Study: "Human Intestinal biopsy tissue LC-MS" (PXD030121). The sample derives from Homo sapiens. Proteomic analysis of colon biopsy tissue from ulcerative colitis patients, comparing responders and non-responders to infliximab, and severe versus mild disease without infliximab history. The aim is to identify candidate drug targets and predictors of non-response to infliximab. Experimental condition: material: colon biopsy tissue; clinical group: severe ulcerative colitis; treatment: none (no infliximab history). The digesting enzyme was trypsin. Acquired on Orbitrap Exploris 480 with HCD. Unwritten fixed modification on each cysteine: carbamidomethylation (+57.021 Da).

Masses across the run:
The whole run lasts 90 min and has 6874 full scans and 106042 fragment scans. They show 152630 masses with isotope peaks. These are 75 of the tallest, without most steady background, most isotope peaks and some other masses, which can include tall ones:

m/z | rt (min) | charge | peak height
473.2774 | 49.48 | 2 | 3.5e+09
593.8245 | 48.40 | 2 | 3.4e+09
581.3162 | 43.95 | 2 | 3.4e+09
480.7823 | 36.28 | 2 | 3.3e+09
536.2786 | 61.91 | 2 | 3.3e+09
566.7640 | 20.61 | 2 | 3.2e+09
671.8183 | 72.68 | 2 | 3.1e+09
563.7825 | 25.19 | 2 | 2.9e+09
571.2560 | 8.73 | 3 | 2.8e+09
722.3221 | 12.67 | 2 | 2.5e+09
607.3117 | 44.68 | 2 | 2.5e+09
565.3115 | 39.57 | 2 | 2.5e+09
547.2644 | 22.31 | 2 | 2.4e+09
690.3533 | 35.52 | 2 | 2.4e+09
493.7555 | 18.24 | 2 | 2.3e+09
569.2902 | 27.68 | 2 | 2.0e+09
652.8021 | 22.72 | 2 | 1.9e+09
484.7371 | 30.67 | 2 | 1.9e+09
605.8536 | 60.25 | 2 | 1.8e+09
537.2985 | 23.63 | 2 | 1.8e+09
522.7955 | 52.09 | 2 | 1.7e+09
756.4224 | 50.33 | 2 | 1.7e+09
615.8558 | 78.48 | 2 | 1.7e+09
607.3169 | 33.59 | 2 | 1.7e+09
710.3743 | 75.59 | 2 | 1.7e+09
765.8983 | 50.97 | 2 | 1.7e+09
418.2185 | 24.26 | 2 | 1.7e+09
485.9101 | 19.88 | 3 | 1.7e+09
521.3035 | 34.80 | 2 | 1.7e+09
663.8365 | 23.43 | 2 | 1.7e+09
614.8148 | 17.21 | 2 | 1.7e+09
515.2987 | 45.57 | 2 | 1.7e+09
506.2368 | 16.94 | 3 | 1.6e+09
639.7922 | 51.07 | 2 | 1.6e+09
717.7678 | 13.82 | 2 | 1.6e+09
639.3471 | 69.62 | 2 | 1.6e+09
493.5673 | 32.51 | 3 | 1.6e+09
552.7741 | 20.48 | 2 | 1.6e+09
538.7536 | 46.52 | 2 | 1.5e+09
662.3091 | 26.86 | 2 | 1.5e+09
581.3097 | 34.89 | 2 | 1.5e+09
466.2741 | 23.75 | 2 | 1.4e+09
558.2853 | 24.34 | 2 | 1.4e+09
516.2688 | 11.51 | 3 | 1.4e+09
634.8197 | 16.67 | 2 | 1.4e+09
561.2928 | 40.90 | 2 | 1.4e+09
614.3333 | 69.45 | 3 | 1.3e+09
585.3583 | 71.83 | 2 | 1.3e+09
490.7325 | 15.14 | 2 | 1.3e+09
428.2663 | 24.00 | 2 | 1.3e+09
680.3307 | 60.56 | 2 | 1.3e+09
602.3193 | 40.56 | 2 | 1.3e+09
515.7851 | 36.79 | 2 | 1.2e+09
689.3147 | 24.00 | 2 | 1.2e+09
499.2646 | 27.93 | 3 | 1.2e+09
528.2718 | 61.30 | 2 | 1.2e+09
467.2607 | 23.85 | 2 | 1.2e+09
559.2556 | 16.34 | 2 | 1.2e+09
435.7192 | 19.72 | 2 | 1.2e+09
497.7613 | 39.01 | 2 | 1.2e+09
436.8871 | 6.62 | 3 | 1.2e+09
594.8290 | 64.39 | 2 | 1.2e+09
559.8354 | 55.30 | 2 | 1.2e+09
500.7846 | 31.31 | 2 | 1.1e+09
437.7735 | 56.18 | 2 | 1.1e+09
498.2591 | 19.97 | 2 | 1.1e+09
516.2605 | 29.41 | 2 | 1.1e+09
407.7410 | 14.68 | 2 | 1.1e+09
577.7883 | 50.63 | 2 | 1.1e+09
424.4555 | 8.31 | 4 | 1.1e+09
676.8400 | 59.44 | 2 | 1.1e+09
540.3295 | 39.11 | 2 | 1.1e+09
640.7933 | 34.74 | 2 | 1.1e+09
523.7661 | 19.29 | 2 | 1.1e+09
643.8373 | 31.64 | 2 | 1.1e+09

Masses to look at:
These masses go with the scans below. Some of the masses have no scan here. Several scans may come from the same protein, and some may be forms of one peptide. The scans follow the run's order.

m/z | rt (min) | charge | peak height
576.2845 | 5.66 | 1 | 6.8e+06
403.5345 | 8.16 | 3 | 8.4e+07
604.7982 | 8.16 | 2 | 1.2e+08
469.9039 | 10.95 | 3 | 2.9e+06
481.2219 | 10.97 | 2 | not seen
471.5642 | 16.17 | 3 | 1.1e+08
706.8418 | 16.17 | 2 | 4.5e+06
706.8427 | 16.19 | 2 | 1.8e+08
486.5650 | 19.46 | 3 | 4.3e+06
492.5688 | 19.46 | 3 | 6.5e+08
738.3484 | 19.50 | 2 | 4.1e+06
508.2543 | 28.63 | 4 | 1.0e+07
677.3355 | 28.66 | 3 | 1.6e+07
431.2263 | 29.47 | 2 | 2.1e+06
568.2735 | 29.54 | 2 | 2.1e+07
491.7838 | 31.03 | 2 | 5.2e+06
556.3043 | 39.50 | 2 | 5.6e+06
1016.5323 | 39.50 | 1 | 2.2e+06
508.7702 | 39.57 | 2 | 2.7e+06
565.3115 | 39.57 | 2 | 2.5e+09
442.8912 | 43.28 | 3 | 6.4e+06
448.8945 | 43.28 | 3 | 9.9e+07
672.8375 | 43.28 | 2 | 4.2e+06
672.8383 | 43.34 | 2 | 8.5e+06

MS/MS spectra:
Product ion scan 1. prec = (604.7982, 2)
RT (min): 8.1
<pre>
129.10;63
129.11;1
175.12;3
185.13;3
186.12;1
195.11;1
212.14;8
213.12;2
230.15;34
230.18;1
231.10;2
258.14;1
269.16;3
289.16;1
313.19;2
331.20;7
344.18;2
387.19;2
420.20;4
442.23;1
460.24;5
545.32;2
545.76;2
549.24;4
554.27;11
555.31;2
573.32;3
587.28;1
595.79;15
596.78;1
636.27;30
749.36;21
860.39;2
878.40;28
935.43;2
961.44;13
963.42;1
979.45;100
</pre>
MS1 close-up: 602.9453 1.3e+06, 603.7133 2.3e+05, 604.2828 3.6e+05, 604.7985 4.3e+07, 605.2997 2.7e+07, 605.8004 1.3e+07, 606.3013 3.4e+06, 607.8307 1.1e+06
Peak annotations: imm R (129.11) | y1+ (175.12) | b2-H2O+ (212.14) | b2-NH3+ (213.12) | b2+ (230.15) | internal-TE (231.10) | y2+ (289.16) | b3-H2O+ (313.19) | b3+ (331.20) | internal-TEI (344.18) | y3+ (420.20) | b4-H2O+ (442.23) | b4+ (460.24) | a5+ (545.32) | y9-NH3++ (545.76) | y4+ (549.24) | y9++ (554.27) | b5-H2O+ (555.31) | b5+ (573.32) | prec-H2O++ (595.79) | y5+ (636.27) | y6+ (749.36) | y7-H2O+ (860.39) | y7+ (878.40) | y8-H2O+ (961.44) | y8+ (979.45)
Possible peptides:
- TKTEISEMNR: 99%
From: Keratin, type II cytoskeletal 8 (KRT8, P05787) (or a close relative)

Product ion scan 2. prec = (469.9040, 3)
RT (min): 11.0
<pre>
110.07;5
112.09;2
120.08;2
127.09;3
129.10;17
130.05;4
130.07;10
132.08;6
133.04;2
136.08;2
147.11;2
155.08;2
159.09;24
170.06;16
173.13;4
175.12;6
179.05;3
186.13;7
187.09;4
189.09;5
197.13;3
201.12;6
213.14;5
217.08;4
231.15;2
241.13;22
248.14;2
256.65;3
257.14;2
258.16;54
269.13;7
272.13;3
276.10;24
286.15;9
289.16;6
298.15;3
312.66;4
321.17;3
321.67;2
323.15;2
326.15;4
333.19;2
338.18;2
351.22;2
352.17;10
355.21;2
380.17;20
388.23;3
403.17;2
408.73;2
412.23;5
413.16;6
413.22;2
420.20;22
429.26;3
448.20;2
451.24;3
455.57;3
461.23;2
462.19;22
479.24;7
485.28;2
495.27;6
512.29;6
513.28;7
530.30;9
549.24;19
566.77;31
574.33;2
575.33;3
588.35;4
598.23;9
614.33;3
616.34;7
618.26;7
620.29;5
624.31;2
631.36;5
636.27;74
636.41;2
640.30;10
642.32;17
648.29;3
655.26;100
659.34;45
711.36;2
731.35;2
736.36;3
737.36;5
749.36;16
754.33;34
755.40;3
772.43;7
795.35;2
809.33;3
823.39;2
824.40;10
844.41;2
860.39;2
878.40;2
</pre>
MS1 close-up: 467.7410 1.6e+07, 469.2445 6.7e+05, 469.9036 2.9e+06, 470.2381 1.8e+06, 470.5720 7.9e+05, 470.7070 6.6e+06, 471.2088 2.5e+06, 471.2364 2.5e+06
Compared with scan 1, the neutral mass is about 199.11 Da heavier. Shared peaks include that scan's y1+, y2+, y3+, y4+, y5+, y6+ and y7+. Moved by the same mass: that scan's b3+ to 530.30 (b4+ here), b4+ to 659.34 (b5+ here), b5+ to 772.43 (b6+ here).
Peak annotations: imm R-NH3 (112.09) | internal-IS-CO (173.13) | y1+ (175.12) | internal-SE-CO (189.09) | internal-IS (201.12) | internal-SE (217.08) | b4-H2O++ (256.65) | b4-NH3++ (257.14) | y2-NH3+ (272.13) | y2+ (289.16) | b5-H2O++ (321.17) | y3-NH3+ (403.17) | b3-NH3+ (412.23) | y3+ (420.20) | b4-H2O+ (512.29) | b4-NH3+ (513.28) | b4+ (530.30) | y4+ (549.24) | y9-H2O++ (566.77) | y5-H2O+ (618.26) | y5+ (636.27) | b5-NH3+ (642.32) | b5+ (659.34) | y6-H2O+ (731.35) | y6+ (749.36) | b6-NH3+ (755.40) | b6+ (772.43) | y7-H2O+ (860.39) | y7+ (878.40)
Possible peptides:
- RTK(carb)TEISEMNR: 80%
- (carb)-RTKTEISEMNR: 5%
From: Keratin, type II cytoskeletal 8 (KRT8, P05787) (or a close relative)

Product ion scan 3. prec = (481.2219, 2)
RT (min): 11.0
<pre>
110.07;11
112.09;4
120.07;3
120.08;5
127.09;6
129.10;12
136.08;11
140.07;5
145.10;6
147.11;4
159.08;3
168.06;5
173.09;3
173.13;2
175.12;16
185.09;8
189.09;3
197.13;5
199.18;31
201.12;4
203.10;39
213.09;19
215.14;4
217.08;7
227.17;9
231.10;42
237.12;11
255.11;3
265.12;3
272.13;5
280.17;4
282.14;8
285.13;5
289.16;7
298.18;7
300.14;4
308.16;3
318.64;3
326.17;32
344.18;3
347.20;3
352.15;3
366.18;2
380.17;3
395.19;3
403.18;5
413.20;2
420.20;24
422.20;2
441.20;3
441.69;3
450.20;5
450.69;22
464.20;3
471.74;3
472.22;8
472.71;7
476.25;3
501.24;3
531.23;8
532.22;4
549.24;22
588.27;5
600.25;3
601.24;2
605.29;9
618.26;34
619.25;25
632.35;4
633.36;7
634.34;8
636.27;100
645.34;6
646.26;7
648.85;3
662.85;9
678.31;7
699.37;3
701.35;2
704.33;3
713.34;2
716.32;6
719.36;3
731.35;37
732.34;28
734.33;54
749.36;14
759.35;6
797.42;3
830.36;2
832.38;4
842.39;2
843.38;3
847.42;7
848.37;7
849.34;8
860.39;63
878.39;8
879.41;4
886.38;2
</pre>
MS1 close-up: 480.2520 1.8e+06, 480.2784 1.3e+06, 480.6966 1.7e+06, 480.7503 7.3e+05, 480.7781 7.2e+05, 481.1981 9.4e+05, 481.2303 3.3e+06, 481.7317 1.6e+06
Against scan 1, the neutral mass is about 247.15 Da lighter. Recurring here: scan 1's y1+, y2+, y3+ and y4+.
Peak annotations: imm R-NH3 (112.09) | y1+ (175.12) | a2+ (203.10) | b2-H2O+ (213.09) | b2+ (231.10) | y2-NH3+ (272.13) | y2+ (289.16) | b3-H2O+ (326.17) | b3+ (344.18) | y6++ (366.18) | b4-H2O+ (395.19) | y3-NH3+ (403.18) | b4+ (413.20) | y3+ (420.20) | internal-EIS(-h2o)E (441.20) | prec-H2O++ (472.22) | prec-NH3++ (472.71) | y4-H2O+ (531.23) | y4-NH3+ (532.22) | y4+ (549.24) | y5-H2O+ (600.25) | y5-NH3+ (601.24) | y5+ (618.26) | y6-H2O+ (713.34) | y6+ (731.35) | y7+ (860.39)
Possible peptides:
- TEIS(-h2o)EMNR: 80%
From: Keratin, type II cytoskeletal 8 (KRT8, P05787) (or a close relative), if the peptide is right

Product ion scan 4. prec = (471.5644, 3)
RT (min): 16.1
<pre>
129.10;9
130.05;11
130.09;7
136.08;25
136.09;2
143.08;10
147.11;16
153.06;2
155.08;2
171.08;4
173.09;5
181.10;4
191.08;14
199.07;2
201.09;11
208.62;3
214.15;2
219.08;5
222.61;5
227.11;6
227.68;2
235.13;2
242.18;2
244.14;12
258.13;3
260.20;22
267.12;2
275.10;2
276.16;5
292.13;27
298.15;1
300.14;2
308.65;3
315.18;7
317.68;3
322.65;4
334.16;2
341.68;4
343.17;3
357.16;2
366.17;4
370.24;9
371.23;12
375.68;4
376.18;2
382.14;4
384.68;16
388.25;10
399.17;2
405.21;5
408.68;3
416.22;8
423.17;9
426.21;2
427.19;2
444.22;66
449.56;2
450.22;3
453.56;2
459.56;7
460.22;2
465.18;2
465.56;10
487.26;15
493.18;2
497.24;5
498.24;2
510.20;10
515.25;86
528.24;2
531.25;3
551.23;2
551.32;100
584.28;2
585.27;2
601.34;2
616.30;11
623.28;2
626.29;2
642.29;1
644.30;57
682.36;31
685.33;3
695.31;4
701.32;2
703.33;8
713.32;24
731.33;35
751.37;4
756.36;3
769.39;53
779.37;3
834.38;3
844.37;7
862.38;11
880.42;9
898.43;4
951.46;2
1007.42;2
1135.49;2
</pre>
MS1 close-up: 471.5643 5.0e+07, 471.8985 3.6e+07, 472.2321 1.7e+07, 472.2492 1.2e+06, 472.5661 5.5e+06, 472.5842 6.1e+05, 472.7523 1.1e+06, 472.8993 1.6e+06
Peak annotations: y1-H2O+ (129.10) | y1-NH3+ (130.09) | imm Y (136.08) | y1+ (147.11) | internal-AE-CO (173.09) | internal-SM-CO (191.08) | internal-AE (201.09) | internal-SM (219.08) | b4++ (222.61) | b2-NH3+ (227.11) | y2-H2O+ (242.18) | b2+ (244.14) | b5++ (258.13) | y2+ (260.20) | y4++ (276.16) | internal-YQ (292.13) | b3-NH3+ (298.15) | b3+ (315.18) | b6++ (322.65) | y5++ (341.68) | b7-H2O++ (357.16) | b7++ (366.17) | y3-H2O+ (370.24) | y3-NH3+ (371.23) | internal-SMY (382.14) | y3+ (388.25) | internal-YQI (405.21) | a4+ (416.22) | internal-MYQ (423.17) | b4-H2O+ (426.21) | b4-NH3+ (427.19) | b4+ (444.22) | prec-H2O+++ (465.56) | a5+ (487.26) | b5-H2O+ (497.24) | internal-SMYQ (510.20) | b5+ (515.25) | y4+ (551.32) | y10++ (585.27) | a6+ (616.30) | b6-H2O+ (626.29) | b6+ (644.30) | y5+ (682.36) | a7+ (703.33) | b7-H2O+ (713.32) | b7+ (731.33) | y6-H2O+ (751.37) | y6+ (769.39) | b8-H2O+ (844.37) | y7-H2O+ (880.42) | y7+ (898.43) | y8-H2O+ (951.46) | b9-H2O+ (1007.42) | b10-H2O+ (1135.49)
Possible peptides:
- SRAEAESMYQIK: 99%
From: Keratin, type II cytoskeletal 8 (KRT8, P05787) (or a close relative)

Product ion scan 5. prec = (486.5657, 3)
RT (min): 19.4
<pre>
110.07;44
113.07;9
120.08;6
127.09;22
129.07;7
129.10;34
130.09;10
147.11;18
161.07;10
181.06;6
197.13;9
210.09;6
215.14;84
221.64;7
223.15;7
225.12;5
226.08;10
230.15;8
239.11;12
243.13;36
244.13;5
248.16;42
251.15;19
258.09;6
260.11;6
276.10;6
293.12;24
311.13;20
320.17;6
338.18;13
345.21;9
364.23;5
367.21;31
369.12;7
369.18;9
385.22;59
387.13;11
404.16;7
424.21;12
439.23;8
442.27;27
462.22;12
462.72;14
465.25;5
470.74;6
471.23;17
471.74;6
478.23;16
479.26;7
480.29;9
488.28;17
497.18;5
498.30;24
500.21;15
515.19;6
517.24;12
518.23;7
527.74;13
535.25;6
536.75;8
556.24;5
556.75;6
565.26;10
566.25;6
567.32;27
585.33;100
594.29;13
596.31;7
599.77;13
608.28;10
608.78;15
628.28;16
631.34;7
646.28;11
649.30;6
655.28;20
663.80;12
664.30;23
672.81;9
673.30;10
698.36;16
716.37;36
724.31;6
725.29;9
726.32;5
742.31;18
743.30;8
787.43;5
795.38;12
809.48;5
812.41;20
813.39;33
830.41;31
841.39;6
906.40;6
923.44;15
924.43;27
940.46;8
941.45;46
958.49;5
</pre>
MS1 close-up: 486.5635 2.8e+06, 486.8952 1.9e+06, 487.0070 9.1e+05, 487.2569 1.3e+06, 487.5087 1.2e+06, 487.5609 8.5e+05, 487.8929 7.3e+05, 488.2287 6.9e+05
Peak annotations: imm H (110.07) | y1-H2O+ (129.10) | y1-NH3+ (130.09) | y1+ (147.11) | a2+ (215.14) | internal-IH-CO (223.15) | b2-H2O+ (225.12) | y2-H2O+ (230.15) | internal-HT (239.11) | b2+ (243.13) | y2+ (248.16) | internal-IH (251.15) | internal-SGM-H2O (258.09) | internal-MQ (260.11) | internal-SGM (276.10) | internal-S(-h2o)IH (320.17) | y3-H2O+ (367.21) | b4-H2O+ (369.18) | y3+ (385.22) | internal-SGMQ (404.16) | y8-NH3++ (462.22) | y8-NH3++ isotope (462.72) | y8++ (470.74) | y4-H2O+ (480.29) | y4+ (498.30) | b5-H2O+ (500.21) | b5+ (518.23) | y9-NH3++ (527.74) | y5+ (567.32) | y11-NH3++ (599.77) | y11++ (608.28) | y11++ isotope (608.78) | b6-H2O+ (628.28) | b6+ (646.28) | y12-H2O++ (663.80) | y12-NH3++ (664.30) | y12++ (672.81) | y12++ isotope (673.30) | y6+ (698.36) | b7-H2O+ (742.31) | b7-NH3+ (743.30) | y7-NH3+ (795.38) | y7+ (812.41) | y8-NH3+ (923.44) | y8+ (940.46)
Possible peptides:
- LESGMQNMS(-h2o)IHTK: 30%
- LES(-h2o)GMQNMSIHTK: 25%
From: Keratin, type II cytoskeletal 8 (KRT8, P05787) (or a close relative), if the peptide is right

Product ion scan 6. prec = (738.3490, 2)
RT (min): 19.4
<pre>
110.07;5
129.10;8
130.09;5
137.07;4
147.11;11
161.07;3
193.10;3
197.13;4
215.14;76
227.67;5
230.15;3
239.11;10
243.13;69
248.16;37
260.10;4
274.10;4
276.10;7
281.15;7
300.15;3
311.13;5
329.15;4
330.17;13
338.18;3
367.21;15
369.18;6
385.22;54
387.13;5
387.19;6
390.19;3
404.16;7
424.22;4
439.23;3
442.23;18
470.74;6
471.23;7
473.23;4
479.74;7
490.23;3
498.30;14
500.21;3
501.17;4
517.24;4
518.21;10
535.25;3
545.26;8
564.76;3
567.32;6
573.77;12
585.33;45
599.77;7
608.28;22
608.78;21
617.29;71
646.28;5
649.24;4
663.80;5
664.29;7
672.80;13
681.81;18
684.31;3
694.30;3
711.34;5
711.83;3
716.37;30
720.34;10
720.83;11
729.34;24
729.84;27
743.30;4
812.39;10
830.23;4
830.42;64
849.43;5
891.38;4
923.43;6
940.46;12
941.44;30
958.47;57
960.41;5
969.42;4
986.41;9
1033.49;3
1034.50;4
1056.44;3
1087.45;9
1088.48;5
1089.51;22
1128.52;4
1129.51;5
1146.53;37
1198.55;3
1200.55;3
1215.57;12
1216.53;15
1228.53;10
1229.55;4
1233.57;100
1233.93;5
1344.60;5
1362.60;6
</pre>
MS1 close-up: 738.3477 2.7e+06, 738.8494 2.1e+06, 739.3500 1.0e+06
Peak annotations: imm H (110.07) | y1-H2O+ (129.10) | y1-NH3+ (130.09) | y1+ (147.11) | a2+ (215.14) | y2-H2O+ (230.15) | internal-HT (239.11) | b2+ (243.13) | y2+ (248.16) | internal-MQ (260.10) | internal-ESG (274.10) | internal-SGM (276.10) | b3+ (330.17) | internal-SIH (338.18) | y3-H2O+ (367.21) | b4-H2O+ (369.18) | y3+ (385.22) | b4+ (387.19) | internal-SGMQ (404.16) | internal-SIHT (439.23) | y8-H2O++ (470.74) | y8-NH3++ (471.23) | y8++ (479.74) | y4+ (498.30) | b5-H2O+ (500.21) | y9++ (545.26) | y10-H2O++ (564.76) | y5-H2O+ (567.32) | y10++ (573.77) | y5+ (585.33) | y11-H2O++ (608.28) | y11-NH3++ (608.78) | y11++ (617.29) | b6+ (646.28) | y12-H2O++ (672.80) | y12++ (681.81) | y6+ (716.37) | prec-H2O++ (729.34) | prec-NH3++ (729.84) | b7-NH3+ (743.30) | y7+ (830.42) | y8-H2O+ (940.46) | y8-NH3+ (941.44) | y8+ (958.47) | y9+ (1089.51) | y10-H2O+ (1128.52) | y10-NH3+ (1129.51) | y10+ (1146.53) | y11-NH3+ (1216.53) | y11+ (1233.57) | y12-H2O+ (1344.60) | y12+ (1362.60)
Possible peptides:
- LESGMQNMSIHTK: 99%
From: Keratin, type II cytoskeletal 8 (KRT8, P05787) (or a close relative)

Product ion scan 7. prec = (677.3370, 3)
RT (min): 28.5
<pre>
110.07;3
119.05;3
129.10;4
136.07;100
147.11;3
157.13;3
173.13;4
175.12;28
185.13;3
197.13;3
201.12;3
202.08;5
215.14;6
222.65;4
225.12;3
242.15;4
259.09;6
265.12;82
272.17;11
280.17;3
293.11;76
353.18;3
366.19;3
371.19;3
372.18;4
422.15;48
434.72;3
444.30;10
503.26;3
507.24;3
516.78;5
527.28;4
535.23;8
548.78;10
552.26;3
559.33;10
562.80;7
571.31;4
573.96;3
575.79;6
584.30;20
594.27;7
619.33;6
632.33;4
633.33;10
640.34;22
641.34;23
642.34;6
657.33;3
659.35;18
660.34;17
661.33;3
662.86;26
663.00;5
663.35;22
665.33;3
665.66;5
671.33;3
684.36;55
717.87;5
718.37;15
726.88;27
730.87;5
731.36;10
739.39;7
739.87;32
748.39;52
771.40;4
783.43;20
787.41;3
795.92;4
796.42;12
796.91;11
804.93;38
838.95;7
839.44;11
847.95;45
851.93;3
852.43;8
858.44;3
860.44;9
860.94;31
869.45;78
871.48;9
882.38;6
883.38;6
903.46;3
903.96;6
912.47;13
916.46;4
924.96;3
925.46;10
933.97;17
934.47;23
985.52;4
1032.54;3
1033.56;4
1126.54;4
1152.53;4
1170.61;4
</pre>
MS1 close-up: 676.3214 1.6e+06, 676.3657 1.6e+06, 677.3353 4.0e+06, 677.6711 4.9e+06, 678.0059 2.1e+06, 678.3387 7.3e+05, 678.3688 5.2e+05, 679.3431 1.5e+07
Peak annotations: imm H (110.07) | imm Y (136.07) | internal-LA-CO (157.13) | internal-SL-CO (173.13) | y1+ (175.12) | internal-LA (185.13) | internal-SL (201.12) | y3++ (222.65) | internal-LQ (242.15) | internal-EE (259.09) | a2+ (265.12) | y4++ (280.17) | b2+ (293.11) | internal-ELQ-H2O (353.18) | y6++ (366.19) | internal-ELQ (371.19) | internal-EEL (372.18) | b3+ (422.15) | y7++ (434.72) | y3+ (444.30) | a4+ (507.24) | b4+ (535.23) | y9++ (548.78) | y4+ (559.33) | y10-NH3++ (575.79) | y10++ (584.30) | y11-NH3++ (632.33) | y5-NH3+ (657.33) | prec-H2O+++ (671.33) | y12++ (684.36) | y13-H2O++ (739.39) | y13-NH3++ (739.87) | y13++ (748.39) | y14-H2O++ (795.92) | y14-NH3++ (796.42) | y14++ (804.93) | y15-H2O++ (860.44) | y15-NH3++ (860.94) | y15++ (869.45) | y16-H2O++ (924.96) | y16-NH3++ (925.46) | y16++ (933.97) | y16++ isotope (934.47)
Possible peptides:
- YEELQSLAGK(carb)HGDDLRR: 90%
From: Keratin, type II cytoskeletal 8 (KRT8, P05787) (or a close relative)

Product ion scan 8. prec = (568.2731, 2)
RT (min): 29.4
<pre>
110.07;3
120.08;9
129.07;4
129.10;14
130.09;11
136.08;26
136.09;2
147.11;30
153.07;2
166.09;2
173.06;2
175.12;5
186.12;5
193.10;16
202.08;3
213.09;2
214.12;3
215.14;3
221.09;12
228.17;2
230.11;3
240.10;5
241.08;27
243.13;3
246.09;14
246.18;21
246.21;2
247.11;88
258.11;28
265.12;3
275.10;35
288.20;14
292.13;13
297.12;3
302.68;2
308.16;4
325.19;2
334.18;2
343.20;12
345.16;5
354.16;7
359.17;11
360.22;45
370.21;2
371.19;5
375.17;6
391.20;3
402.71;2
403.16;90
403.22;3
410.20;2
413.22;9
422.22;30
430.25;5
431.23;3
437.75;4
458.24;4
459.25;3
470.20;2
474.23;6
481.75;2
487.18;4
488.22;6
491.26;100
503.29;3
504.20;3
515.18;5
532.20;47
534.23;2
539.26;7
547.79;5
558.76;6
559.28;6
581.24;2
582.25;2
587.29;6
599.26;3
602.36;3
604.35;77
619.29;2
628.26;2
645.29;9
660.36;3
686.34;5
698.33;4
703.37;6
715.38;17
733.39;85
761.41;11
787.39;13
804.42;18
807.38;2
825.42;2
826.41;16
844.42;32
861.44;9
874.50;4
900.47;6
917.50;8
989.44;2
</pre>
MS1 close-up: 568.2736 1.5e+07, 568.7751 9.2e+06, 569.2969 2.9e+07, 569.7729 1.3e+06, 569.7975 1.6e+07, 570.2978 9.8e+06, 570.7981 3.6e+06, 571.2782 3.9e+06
Peak annotations: y1-H2O+ (129.10) | y1-NH3+ (130.09) | imm Y (136.08) | y1+ (147.11) | internal-NV-CO (186.12) | internal-NV (214.12) | internal-EL-CO (215.14) | y2-H2O+ (228.17) | internal-QE-CO (230.11) | internal-QE-H2O (240.10) | internal-EL (243.13) | internal-MN (246.09) | y2+ (246.18) | a2+ (247.11) | internal-QE (258.11) | b2+ (275.10) | internal-YQ (292.13) | y5++ (302.68) | y3-NH3+ (343.20) | internal-MNV (345.16) | internal-LMN (359.17) | y3+ (360.22) | internal-QEL (371.19) | a3+ (375.17) | b3+ (403.16) | y7-H2O++ (422.22) | y7++ (431.23) | internal-LMNV (458.24) | y4-NH3+ (474.23) | y4+ (491.26) | b4-NH3+ (515.18) | b4+ (532.20) | y5+ (604.35) | b5+ (645.29) | y6-H2O+ (715.38) | y6+ (733.39) | y7-NH3+ (844.42) | y7+ (861.44) | b8+ (989.44)
Possible peptides:
- (pyro)-EYQELMNVK: 75%
From: Keratin, type II cytoskeletal 8 (KRT8, P05787) (or a close relative), if the peptide is right

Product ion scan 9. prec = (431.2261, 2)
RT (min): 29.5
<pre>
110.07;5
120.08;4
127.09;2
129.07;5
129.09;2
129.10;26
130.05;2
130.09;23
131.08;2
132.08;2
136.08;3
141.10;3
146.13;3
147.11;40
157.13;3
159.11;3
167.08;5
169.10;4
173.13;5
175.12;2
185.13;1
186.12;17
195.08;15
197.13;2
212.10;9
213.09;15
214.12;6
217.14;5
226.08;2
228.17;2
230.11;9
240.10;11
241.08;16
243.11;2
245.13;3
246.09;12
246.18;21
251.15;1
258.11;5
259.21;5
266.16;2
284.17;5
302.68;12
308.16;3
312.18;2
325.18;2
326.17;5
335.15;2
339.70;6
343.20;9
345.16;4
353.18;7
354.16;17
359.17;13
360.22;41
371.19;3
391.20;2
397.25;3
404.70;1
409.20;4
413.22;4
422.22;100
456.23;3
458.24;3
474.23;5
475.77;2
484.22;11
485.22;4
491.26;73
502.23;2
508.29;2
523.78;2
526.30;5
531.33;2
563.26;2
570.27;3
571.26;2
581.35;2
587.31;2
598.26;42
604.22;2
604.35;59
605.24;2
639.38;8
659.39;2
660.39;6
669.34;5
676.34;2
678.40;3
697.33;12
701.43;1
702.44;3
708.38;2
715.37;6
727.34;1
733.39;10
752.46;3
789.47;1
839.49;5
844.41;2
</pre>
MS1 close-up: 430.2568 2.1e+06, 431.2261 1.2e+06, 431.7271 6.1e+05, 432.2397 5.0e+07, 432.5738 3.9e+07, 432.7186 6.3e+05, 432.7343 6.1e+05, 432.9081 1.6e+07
Peak annotations: y1-H2O+ (129.10) | y1-NH3+ (130.09) | y1+ (147.11) | internal-NV-CO (186.12) | internal-NV (214.12) | internal-LM-CO (217.14) | y2-H2O+ (228.17) | a2+ (230.11) | b2-H2O+ (240.10) | b2-NH3+ (241.08) | internal-LM (245.13) | internal-MN (246.09) | y2+ (246.18) | b2+ (258.11) | y5++ (302.68) | a3+ (343.20) | internal-MNV (345.16) | b3-H2O+ (353.18) | b3-NH3+ (354.16) | internal-LMN (359.17) | y3+ (360.22) | b3+ (371.19) | prec-H2O++ (422.22) | internal-LMNV (458.24) | y4-NH3+ (474.23) | b4-H2O+ (484.22) | y4+ (491.26) | b4+ (502.23) | y5-NH3+ (587.31) | b5-H2O+ (598.26) | y5+ (604.35) | b6-H2O+ (697.33) | y6-H2O+ (715.37) | y6+ (733.39)
Possible peptides:
- QELMNVK: 99%
From: Keratin, type II cytoskeletal 8 (KRT8, P05787) (or a close relative)

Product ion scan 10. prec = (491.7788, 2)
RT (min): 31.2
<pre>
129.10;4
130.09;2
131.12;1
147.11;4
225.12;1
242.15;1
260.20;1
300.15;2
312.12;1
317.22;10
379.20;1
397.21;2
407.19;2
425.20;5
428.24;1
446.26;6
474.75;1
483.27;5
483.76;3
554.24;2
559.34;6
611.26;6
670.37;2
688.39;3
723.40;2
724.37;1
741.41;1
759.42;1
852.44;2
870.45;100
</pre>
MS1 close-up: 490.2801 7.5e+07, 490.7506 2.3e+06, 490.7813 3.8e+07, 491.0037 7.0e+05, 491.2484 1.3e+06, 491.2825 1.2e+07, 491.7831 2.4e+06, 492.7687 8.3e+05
Peak annotations: y1-H2O+ (129.10) | y1-NH3+ (130.09) | y1+ (147.11) | b2-NH3+ (225.12) | b2+ (242.15) | y2+ (260.20) | internal-IEG (300.15) | y3+ (317.22) | b4-NH3+ (407.19) | internal-AE(-h2o)IE (425.20) | y4-H2O+ (428.24) | y4+ (446.26) | prec-NH3++ (483.27) | y5+ (559.34) | y6+ (670.37) | y7-H2O+ (723.40) | y7+ (741.41) | y8-NH3+ (852.44)
Possible peptides:
- LQAE(-h2o)IEGLK: 85%
From: Keratin, type II cytoskeletal 8 (KRT8, P05787) (or a close relative)

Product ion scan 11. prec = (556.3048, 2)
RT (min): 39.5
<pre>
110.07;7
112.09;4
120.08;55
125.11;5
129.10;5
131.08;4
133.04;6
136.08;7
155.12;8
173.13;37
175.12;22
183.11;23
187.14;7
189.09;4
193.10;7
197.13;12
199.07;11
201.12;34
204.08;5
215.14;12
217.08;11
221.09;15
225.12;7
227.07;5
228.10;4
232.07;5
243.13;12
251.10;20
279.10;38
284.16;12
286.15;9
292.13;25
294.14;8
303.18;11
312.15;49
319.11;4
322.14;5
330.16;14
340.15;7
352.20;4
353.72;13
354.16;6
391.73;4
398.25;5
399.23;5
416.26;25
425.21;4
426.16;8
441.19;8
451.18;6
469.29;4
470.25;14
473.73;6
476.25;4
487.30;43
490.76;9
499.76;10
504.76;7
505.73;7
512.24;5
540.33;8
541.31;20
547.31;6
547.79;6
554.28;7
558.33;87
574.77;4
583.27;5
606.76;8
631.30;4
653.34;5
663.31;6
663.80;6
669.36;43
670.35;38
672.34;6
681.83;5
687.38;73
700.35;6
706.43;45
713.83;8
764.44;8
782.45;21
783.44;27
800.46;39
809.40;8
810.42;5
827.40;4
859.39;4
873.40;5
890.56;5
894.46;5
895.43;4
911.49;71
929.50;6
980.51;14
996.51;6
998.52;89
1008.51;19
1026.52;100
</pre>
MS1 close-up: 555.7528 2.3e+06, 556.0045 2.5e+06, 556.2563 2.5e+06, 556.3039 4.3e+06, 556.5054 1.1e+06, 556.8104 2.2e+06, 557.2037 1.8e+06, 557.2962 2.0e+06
Peak annotations: imm R-NH3 (112.09) | a2+ (173.13) | y1+ (175.12) | b2-H2O+ (183.11) | internal-E(-h2o)L-CO (197.13) | internal-SE(-h2o) (199.07) | b2+ (201.12) | internal-LE-CO (215.14) | internal-E(-h2o)L (225.12) | internal-LE (243.13) | a3+ (284.16) | y2-NH3+ (286.15) | b3-H2O+ (294.14) | y2+ (303.18) | b3+ (312.15) | internal-E(-h2o)LE (354.16) | y7-H2O++ (391.73) | y3-H2O+ (398.25) | y3-NH3+ (399.23) | y3+ (416.26) | internal-SE(-h2o)LE (441.19) | y4-H2O+ (469.29) | y4+ (487.30) | y9-H2O++ (490.76) | y9++ (499.76) | y5-NH3+ (541.31) | prec-H2O++ (547.31) | prec-NH3++ (547.79) | b5+ (554.28) | y5+ (558.33) | y6-H2O+ (669.36) | y6-NH3+ (670.35) | y6+ (687.38) | y7-H2O+ (782.45) | y7-NH3+ (783.44) | y7+ (800.46) | y8-NH3+ (894.46) | y8+ (911.49) | y9-H2O+ (980.51) | y9+ (998.52)
Possible peptides:
- LSE(-h2o)LEAALQR: 75%
- LSELE(-h2o)AALQR: 15%
From: Keratin, type II cytoskeletal 8 (KRT8, P05787) (or a close relative)

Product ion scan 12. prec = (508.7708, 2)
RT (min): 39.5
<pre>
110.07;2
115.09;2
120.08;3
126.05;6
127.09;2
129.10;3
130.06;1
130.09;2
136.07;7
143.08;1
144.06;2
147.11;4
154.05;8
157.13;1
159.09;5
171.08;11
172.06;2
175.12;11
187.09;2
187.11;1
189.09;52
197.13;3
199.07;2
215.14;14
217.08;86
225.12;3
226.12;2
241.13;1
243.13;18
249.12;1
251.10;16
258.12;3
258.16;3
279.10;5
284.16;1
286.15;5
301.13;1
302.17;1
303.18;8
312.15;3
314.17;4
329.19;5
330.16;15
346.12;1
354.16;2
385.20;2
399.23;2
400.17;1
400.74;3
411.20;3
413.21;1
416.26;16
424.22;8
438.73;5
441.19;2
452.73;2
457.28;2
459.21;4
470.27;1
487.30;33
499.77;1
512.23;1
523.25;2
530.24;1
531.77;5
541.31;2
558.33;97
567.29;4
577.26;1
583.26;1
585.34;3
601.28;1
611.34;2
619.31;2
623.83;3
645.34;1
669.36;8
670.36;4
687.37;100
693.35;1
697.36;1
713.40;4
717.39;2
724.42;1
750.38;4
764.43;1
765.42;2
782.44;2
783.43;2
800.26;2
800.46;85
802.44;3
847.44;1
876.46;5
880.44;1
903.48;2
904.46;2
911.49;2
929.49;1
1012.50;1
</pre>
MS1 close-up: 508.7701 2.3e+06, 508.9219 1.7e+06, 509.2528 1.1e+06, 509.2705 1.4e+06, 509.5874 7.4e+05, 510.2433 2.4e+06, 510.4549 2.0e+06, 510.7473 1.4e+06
Peak annotations: internal-AA-CO (115.09) | internal-AA (143.08) | y1+ (175.12) | a2+ (189.09) | b2-H2O+ (199.07) | internal-EL-CO (215.14) | b2+ (217.08) | internal-EL-H2O (225.12) | internal-EL (243.13) | y2-NH3+ (286.15) | a3+ (302.17) | y2+ (303.18) | b3-H2O+ (312.15) | internal-LEA (314.17) | b3+ (330.16) | internal-LEAA (385.20) | y3-NH3+ (399.23) | y7++ (400.74) | y3+ (416.26) | b4-H2O+ (441.19) | b4+ (459.21) | y4-NH3+ (470.27) | y4+ (487.30) | b5-H2O+ (512.23) | y5-NH3+ (541.31) | y5+ (558.33) | b6-H2O+ (583.26) | b6+ (601.28) | y6-H2O+ (669.36) | y6+ (687.37) | y7-H2O+ (782.44) | y7-NH3+ (783.43) | y7+ (800.46) | y8-H2O+ (911.49) | y8+ (929.49)
Possible peptides:
- SELEAALQR: 99%
From: Keratin, type II cytoskeletal 8 (KRT8, P05787) (or a close relative)

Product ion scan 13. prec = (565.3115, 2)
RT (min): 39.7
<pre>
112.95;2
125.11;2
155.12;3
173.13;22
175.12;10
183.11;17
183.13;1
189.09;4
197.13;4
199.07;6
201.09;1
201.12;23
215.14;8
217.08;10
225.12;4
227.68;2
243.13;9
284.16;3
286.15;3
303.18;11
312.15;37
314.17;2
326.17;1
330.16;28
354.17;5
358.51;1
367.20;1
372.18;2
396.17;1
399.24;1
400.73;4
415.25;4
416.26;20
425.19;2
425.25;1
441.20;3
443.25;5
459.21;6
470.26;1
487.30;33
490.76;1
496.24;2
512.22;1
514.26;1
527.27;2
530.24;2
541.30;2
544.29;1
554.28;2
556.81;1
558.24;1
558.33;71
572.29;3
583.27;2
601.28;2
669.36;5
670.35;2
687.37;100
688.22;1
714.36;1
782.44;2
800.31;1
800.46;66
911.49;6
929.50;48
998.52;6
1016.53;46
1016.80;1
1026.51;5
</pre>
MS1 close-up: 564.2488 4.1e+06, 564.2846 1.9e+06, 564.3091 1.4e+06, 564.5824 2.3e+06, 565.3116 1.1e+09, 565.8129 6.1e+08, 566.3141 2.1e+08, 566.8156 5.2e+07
Against scan 12, the neutral mass is about 113.08 Da heavier. The two peak together, so the shorter may have broken off the longer in the ion source. Recurring here: that scan's y2+, y3+, y4+, y5+, y6+, y7+, y7++ and y8+. Moved by the same mass: that scan's b2+ to 330.16 (b3+ here), b3+ to 443.25 (b4+ here), b4+ to 572.29 (b5+ here), b6+ to 714.36 (b7+ here).
Peak annotations: a2+ (173.13) | y1+ (175.12) | b2-H2O+ (183.11) | internal-SE-CO (189.09) | internal-SE-H2O (199.07) | internal-EA (201.09) | b2+ (201.12) | internal-EL-CO (215.14) | internal-SE (217.08) | internal-EL-H2O (225.12) | internal-EL (243.13) | y2-NH3+ (286.15) | y2+ (303.18) | b3-H2O+ (312.15) | internal-LEA (314.17) | b3+ (330.16) | internal-ELE-H2O (354.17) | internal-ELE (372.18) | y3-NH3+ (399.24) | y7++ (400.73) | a4+ (415.25) | y3+ (416.26) | b4+ (443.25) | internal-SELE (459.21) | y4+ (487.30) | y5-NH3+ (541.30) | a5+ (544.29) | b5-H2O+ (554.28) | y5+ (558.33) | b5+ (572.29) | y6-H2O+ (669.36) | y6-NH3+ (670.35) | y6+ (687.37) | b7+ (714.36) | y7-H2O+ (782.44) | y7+ (800.46) | y8-H2O+ (911.49) | y8+ (929.50) | y9-H2O+ (998.52) | y9+ (1016.53)
Possible peptides:
- LSELEAALQR: 99%
From: Keratin, type II cytoskeletal 8 (KRT8, P05787) (or a close relative)

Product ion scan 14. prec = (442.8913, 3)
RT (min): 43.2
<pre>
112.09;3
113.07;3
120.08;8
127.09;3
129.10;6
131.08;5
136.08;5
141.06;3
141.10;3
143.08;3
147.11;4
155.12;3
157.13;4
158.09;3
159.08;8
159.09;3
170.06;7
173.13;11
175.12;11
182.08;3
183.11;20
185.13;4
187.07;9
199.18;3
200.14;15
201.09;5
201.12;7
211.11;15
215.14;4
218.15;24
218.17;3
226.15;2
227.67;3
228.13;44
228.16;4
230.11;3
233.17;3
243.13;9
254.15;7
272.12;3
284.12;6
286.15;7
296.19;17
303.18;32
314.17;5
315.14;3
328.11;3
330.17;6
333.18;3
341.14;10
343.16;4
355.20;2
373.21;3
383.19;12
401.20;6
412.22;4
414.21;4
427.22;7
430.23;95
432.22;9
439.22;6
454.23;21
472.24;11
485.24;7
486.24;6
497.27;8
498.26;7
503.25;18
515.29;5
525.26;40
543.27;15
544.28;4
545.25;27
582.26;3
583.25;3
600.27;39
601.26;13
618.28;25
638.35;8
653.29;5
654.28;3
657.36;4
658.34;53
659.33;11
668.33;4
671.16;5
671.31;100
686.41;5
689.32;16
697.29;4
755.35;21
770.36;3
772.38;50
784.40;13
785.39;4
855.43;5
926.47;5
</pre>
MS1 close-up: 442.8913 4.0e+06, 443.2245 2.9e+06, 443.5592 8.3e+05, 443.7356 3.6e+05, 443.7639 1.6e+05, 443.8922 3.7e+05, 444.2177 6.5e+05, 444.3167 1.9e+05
Peak annotations: no ion series assigned
Possible peptides: no peptide assigned

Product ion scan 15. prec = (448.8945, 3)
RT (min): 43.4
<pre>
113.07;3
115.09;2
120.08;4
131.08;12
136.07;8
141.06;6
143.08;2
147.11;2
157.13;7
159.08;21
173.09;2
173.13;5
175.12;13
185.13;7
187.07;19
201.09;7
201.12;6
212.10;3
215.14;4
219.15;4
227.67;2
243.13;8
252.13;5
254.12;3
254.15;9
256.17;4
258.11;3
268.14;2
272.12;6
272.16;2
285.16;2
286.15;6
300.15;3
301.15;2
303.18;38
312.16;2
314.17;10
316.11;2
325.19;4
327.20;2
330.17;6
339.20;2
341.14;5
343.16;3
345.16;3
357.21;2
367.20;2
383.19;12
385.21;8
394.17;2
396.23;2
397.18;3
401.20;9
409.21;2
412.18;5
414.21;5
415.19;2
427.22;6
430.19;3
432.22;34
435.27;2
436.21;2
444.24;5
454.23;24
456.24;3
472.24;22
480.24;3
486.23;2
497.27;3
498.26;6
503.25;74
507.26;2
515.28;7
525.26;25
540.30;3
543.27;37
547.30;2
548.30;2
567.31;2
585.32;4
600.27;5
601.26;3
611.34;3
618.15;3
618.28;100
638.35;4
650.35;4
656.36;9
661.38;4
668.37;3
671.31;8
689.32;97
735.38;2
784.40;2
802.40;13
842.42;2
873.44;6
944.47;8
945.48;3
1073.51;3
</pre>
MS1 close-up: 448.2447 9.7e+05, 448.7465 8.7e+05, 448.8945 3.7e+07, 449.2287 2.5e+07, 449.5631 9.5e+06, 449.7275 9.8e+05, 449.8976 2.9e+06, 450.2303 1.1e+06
Peak annotations: internal-AA-CO (115.09) | a2+ (131.08) | b2-H2O+ (141.06) | internal-AA (143.08) | internal-AI-CO (157.13) | b2+ (159.08) | internal-EA-CO (173.09) | internal-SL-CO (173.13) | y1+ (175.12) | internal-AI (185.13) | internal-AD (187.07) | internal-EA (201.09) | internal-SL (201.12) | internal-LE-CO (215.14) | internal-LE (243.13) | y4++ (252.13) | b3-H2O+ (254.15) | internal-AAI (256.17) | internal-EQ (258.11) | internal-EAA (272.12) | b3+ (272.16) | y2-H2O+ (285.16) | y2-NH3+ (286.15) | internal-IAD (300.15) | y2+ (303.18) | internal-LEA (314.17) | internal-DAE (316.11) | internal-AAIA (327.20) | internal-SLE (330.17) | y6++ (345.16) | b4-H2O+ (383.19) | internal-LEAA (385.21) | b4+ (401.20) | y3-NH3+ (415.19) | y3+ (432.22) | a5+ (444.24) | b5-H2O+ (454.23) | b5+ (472.24) | y4-NH3+ (486.23) | y4+ (503.25) | a6+ (515.28) | b6-H2O+ (525.26) | b6+ (543.27) | y5-H2O+ (600.27) | y5-NH3+ (601.26) | y5+ (618.28) | b7-H2O+ (638.35) | b7+ (656.36) | y6-H2O+ (671.31) | y6+ (689.32) | y7-H2O+ (784.40) | y7+ (802.40) | b9+ (842.42) | y8+ (873.44) | y9+ (944.47) | y10+ (1073.51)
Possible peptides:
- ASLEAAIADAEQR: 99%
From: Keratin, type II cytoskeletal 8 (KRT8, P05787) (or a close relative)

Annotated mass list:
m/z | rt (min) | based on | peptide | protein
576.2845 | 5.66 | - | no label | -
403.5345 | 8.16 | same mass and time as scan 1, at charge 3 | TKTEISEMNR | KRT8 (or a close relative)
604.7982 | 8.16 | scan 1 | TKTEISEMNR | KRT8 (or a close relative)
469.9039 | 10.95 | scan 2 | RTK(carb)TEISEMNR (site uncertain) | KRT8 (or a close relative)
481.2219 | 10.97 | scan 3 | TEIS(-h2o)EMNR (uncertain) | KRT8 (or a close relative), if the peptide is right
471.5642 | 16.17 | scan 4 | SRAEAESMYQIK | KRT8 (or a close relative)
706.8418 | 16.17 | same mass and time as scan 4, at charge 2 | SRAEAESMYQIK | KRT8 (or a close relative)
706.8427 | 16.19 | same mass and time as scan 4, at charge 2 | SRAEAESMYQIK | KRT8 (or a close relative)
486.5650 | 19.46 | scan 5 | LESGMQNMS(-h2o)IHTK (only a guess) | KRT8 (or a close relative), if the peptide is right
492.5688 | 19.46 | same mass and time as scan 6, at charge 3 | LESGMQNMSIHTK | KRT8 (or a close relative)
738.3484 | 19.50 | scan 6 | LESGMQNMSIHTK | KRT8 (or a close relative)
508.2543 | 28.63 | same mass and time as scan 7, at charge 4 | YEELQSLAGK(carb)HGDDLRR | KRT8 (or a close relative)
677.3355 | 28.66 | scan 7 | YEELQSLAGK(carb)HGDDLRR | KRT8 (or a close relative)
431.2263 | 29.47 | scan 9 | QELMNVK | KRT8 (or a close relative)
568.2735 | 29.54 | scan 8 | (pyro)-EYQELMNVK (uncertain) | KRT8 (or a close relative), if the peptide is right
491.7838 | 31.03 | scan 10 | LQAE(-h2o)IEGLK | KRT8 (or a close relative)
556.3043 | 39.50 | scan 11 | LSE(-h2o)LEAALQR (site uncertain) | KRT8 (or a close relative)
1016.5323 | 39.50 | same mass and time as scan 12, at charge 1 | SELEAALQR | KRT8 (or a close relative)
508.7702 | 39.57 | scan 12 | SELEAALQR | KRT8 (or a close relative)
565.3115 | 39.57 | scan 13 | LSELEAALQR | KRT8 (or a close relative)
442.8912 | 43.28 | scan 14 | no label | -
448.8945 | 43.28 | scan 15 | ASLEAAIADAEQR | KRT8 (or a close relative)
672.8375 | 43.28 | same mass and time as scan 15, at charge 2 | ASLEAAIADAEQR | KRT8 (or a close relative)
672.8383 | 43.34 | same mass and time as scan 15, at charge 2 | ASLEAAIADAEQR | KRT8 (or a close relative)

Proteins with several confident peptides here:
- Scans 1, 2, 4, 6, 7, 9, 10, 11, 12, 13 and 15: 10 peptides of Keratin, type II cytoskeletal 8 (KRT8, P05787). These scans cover residues 274-312, 317-325, 329-341, 353-362, 375-381 and 402-414 of its 483 residues. 1 of the peptides could also come from a close relative. Scans 3, 5 and 8 may belong here too.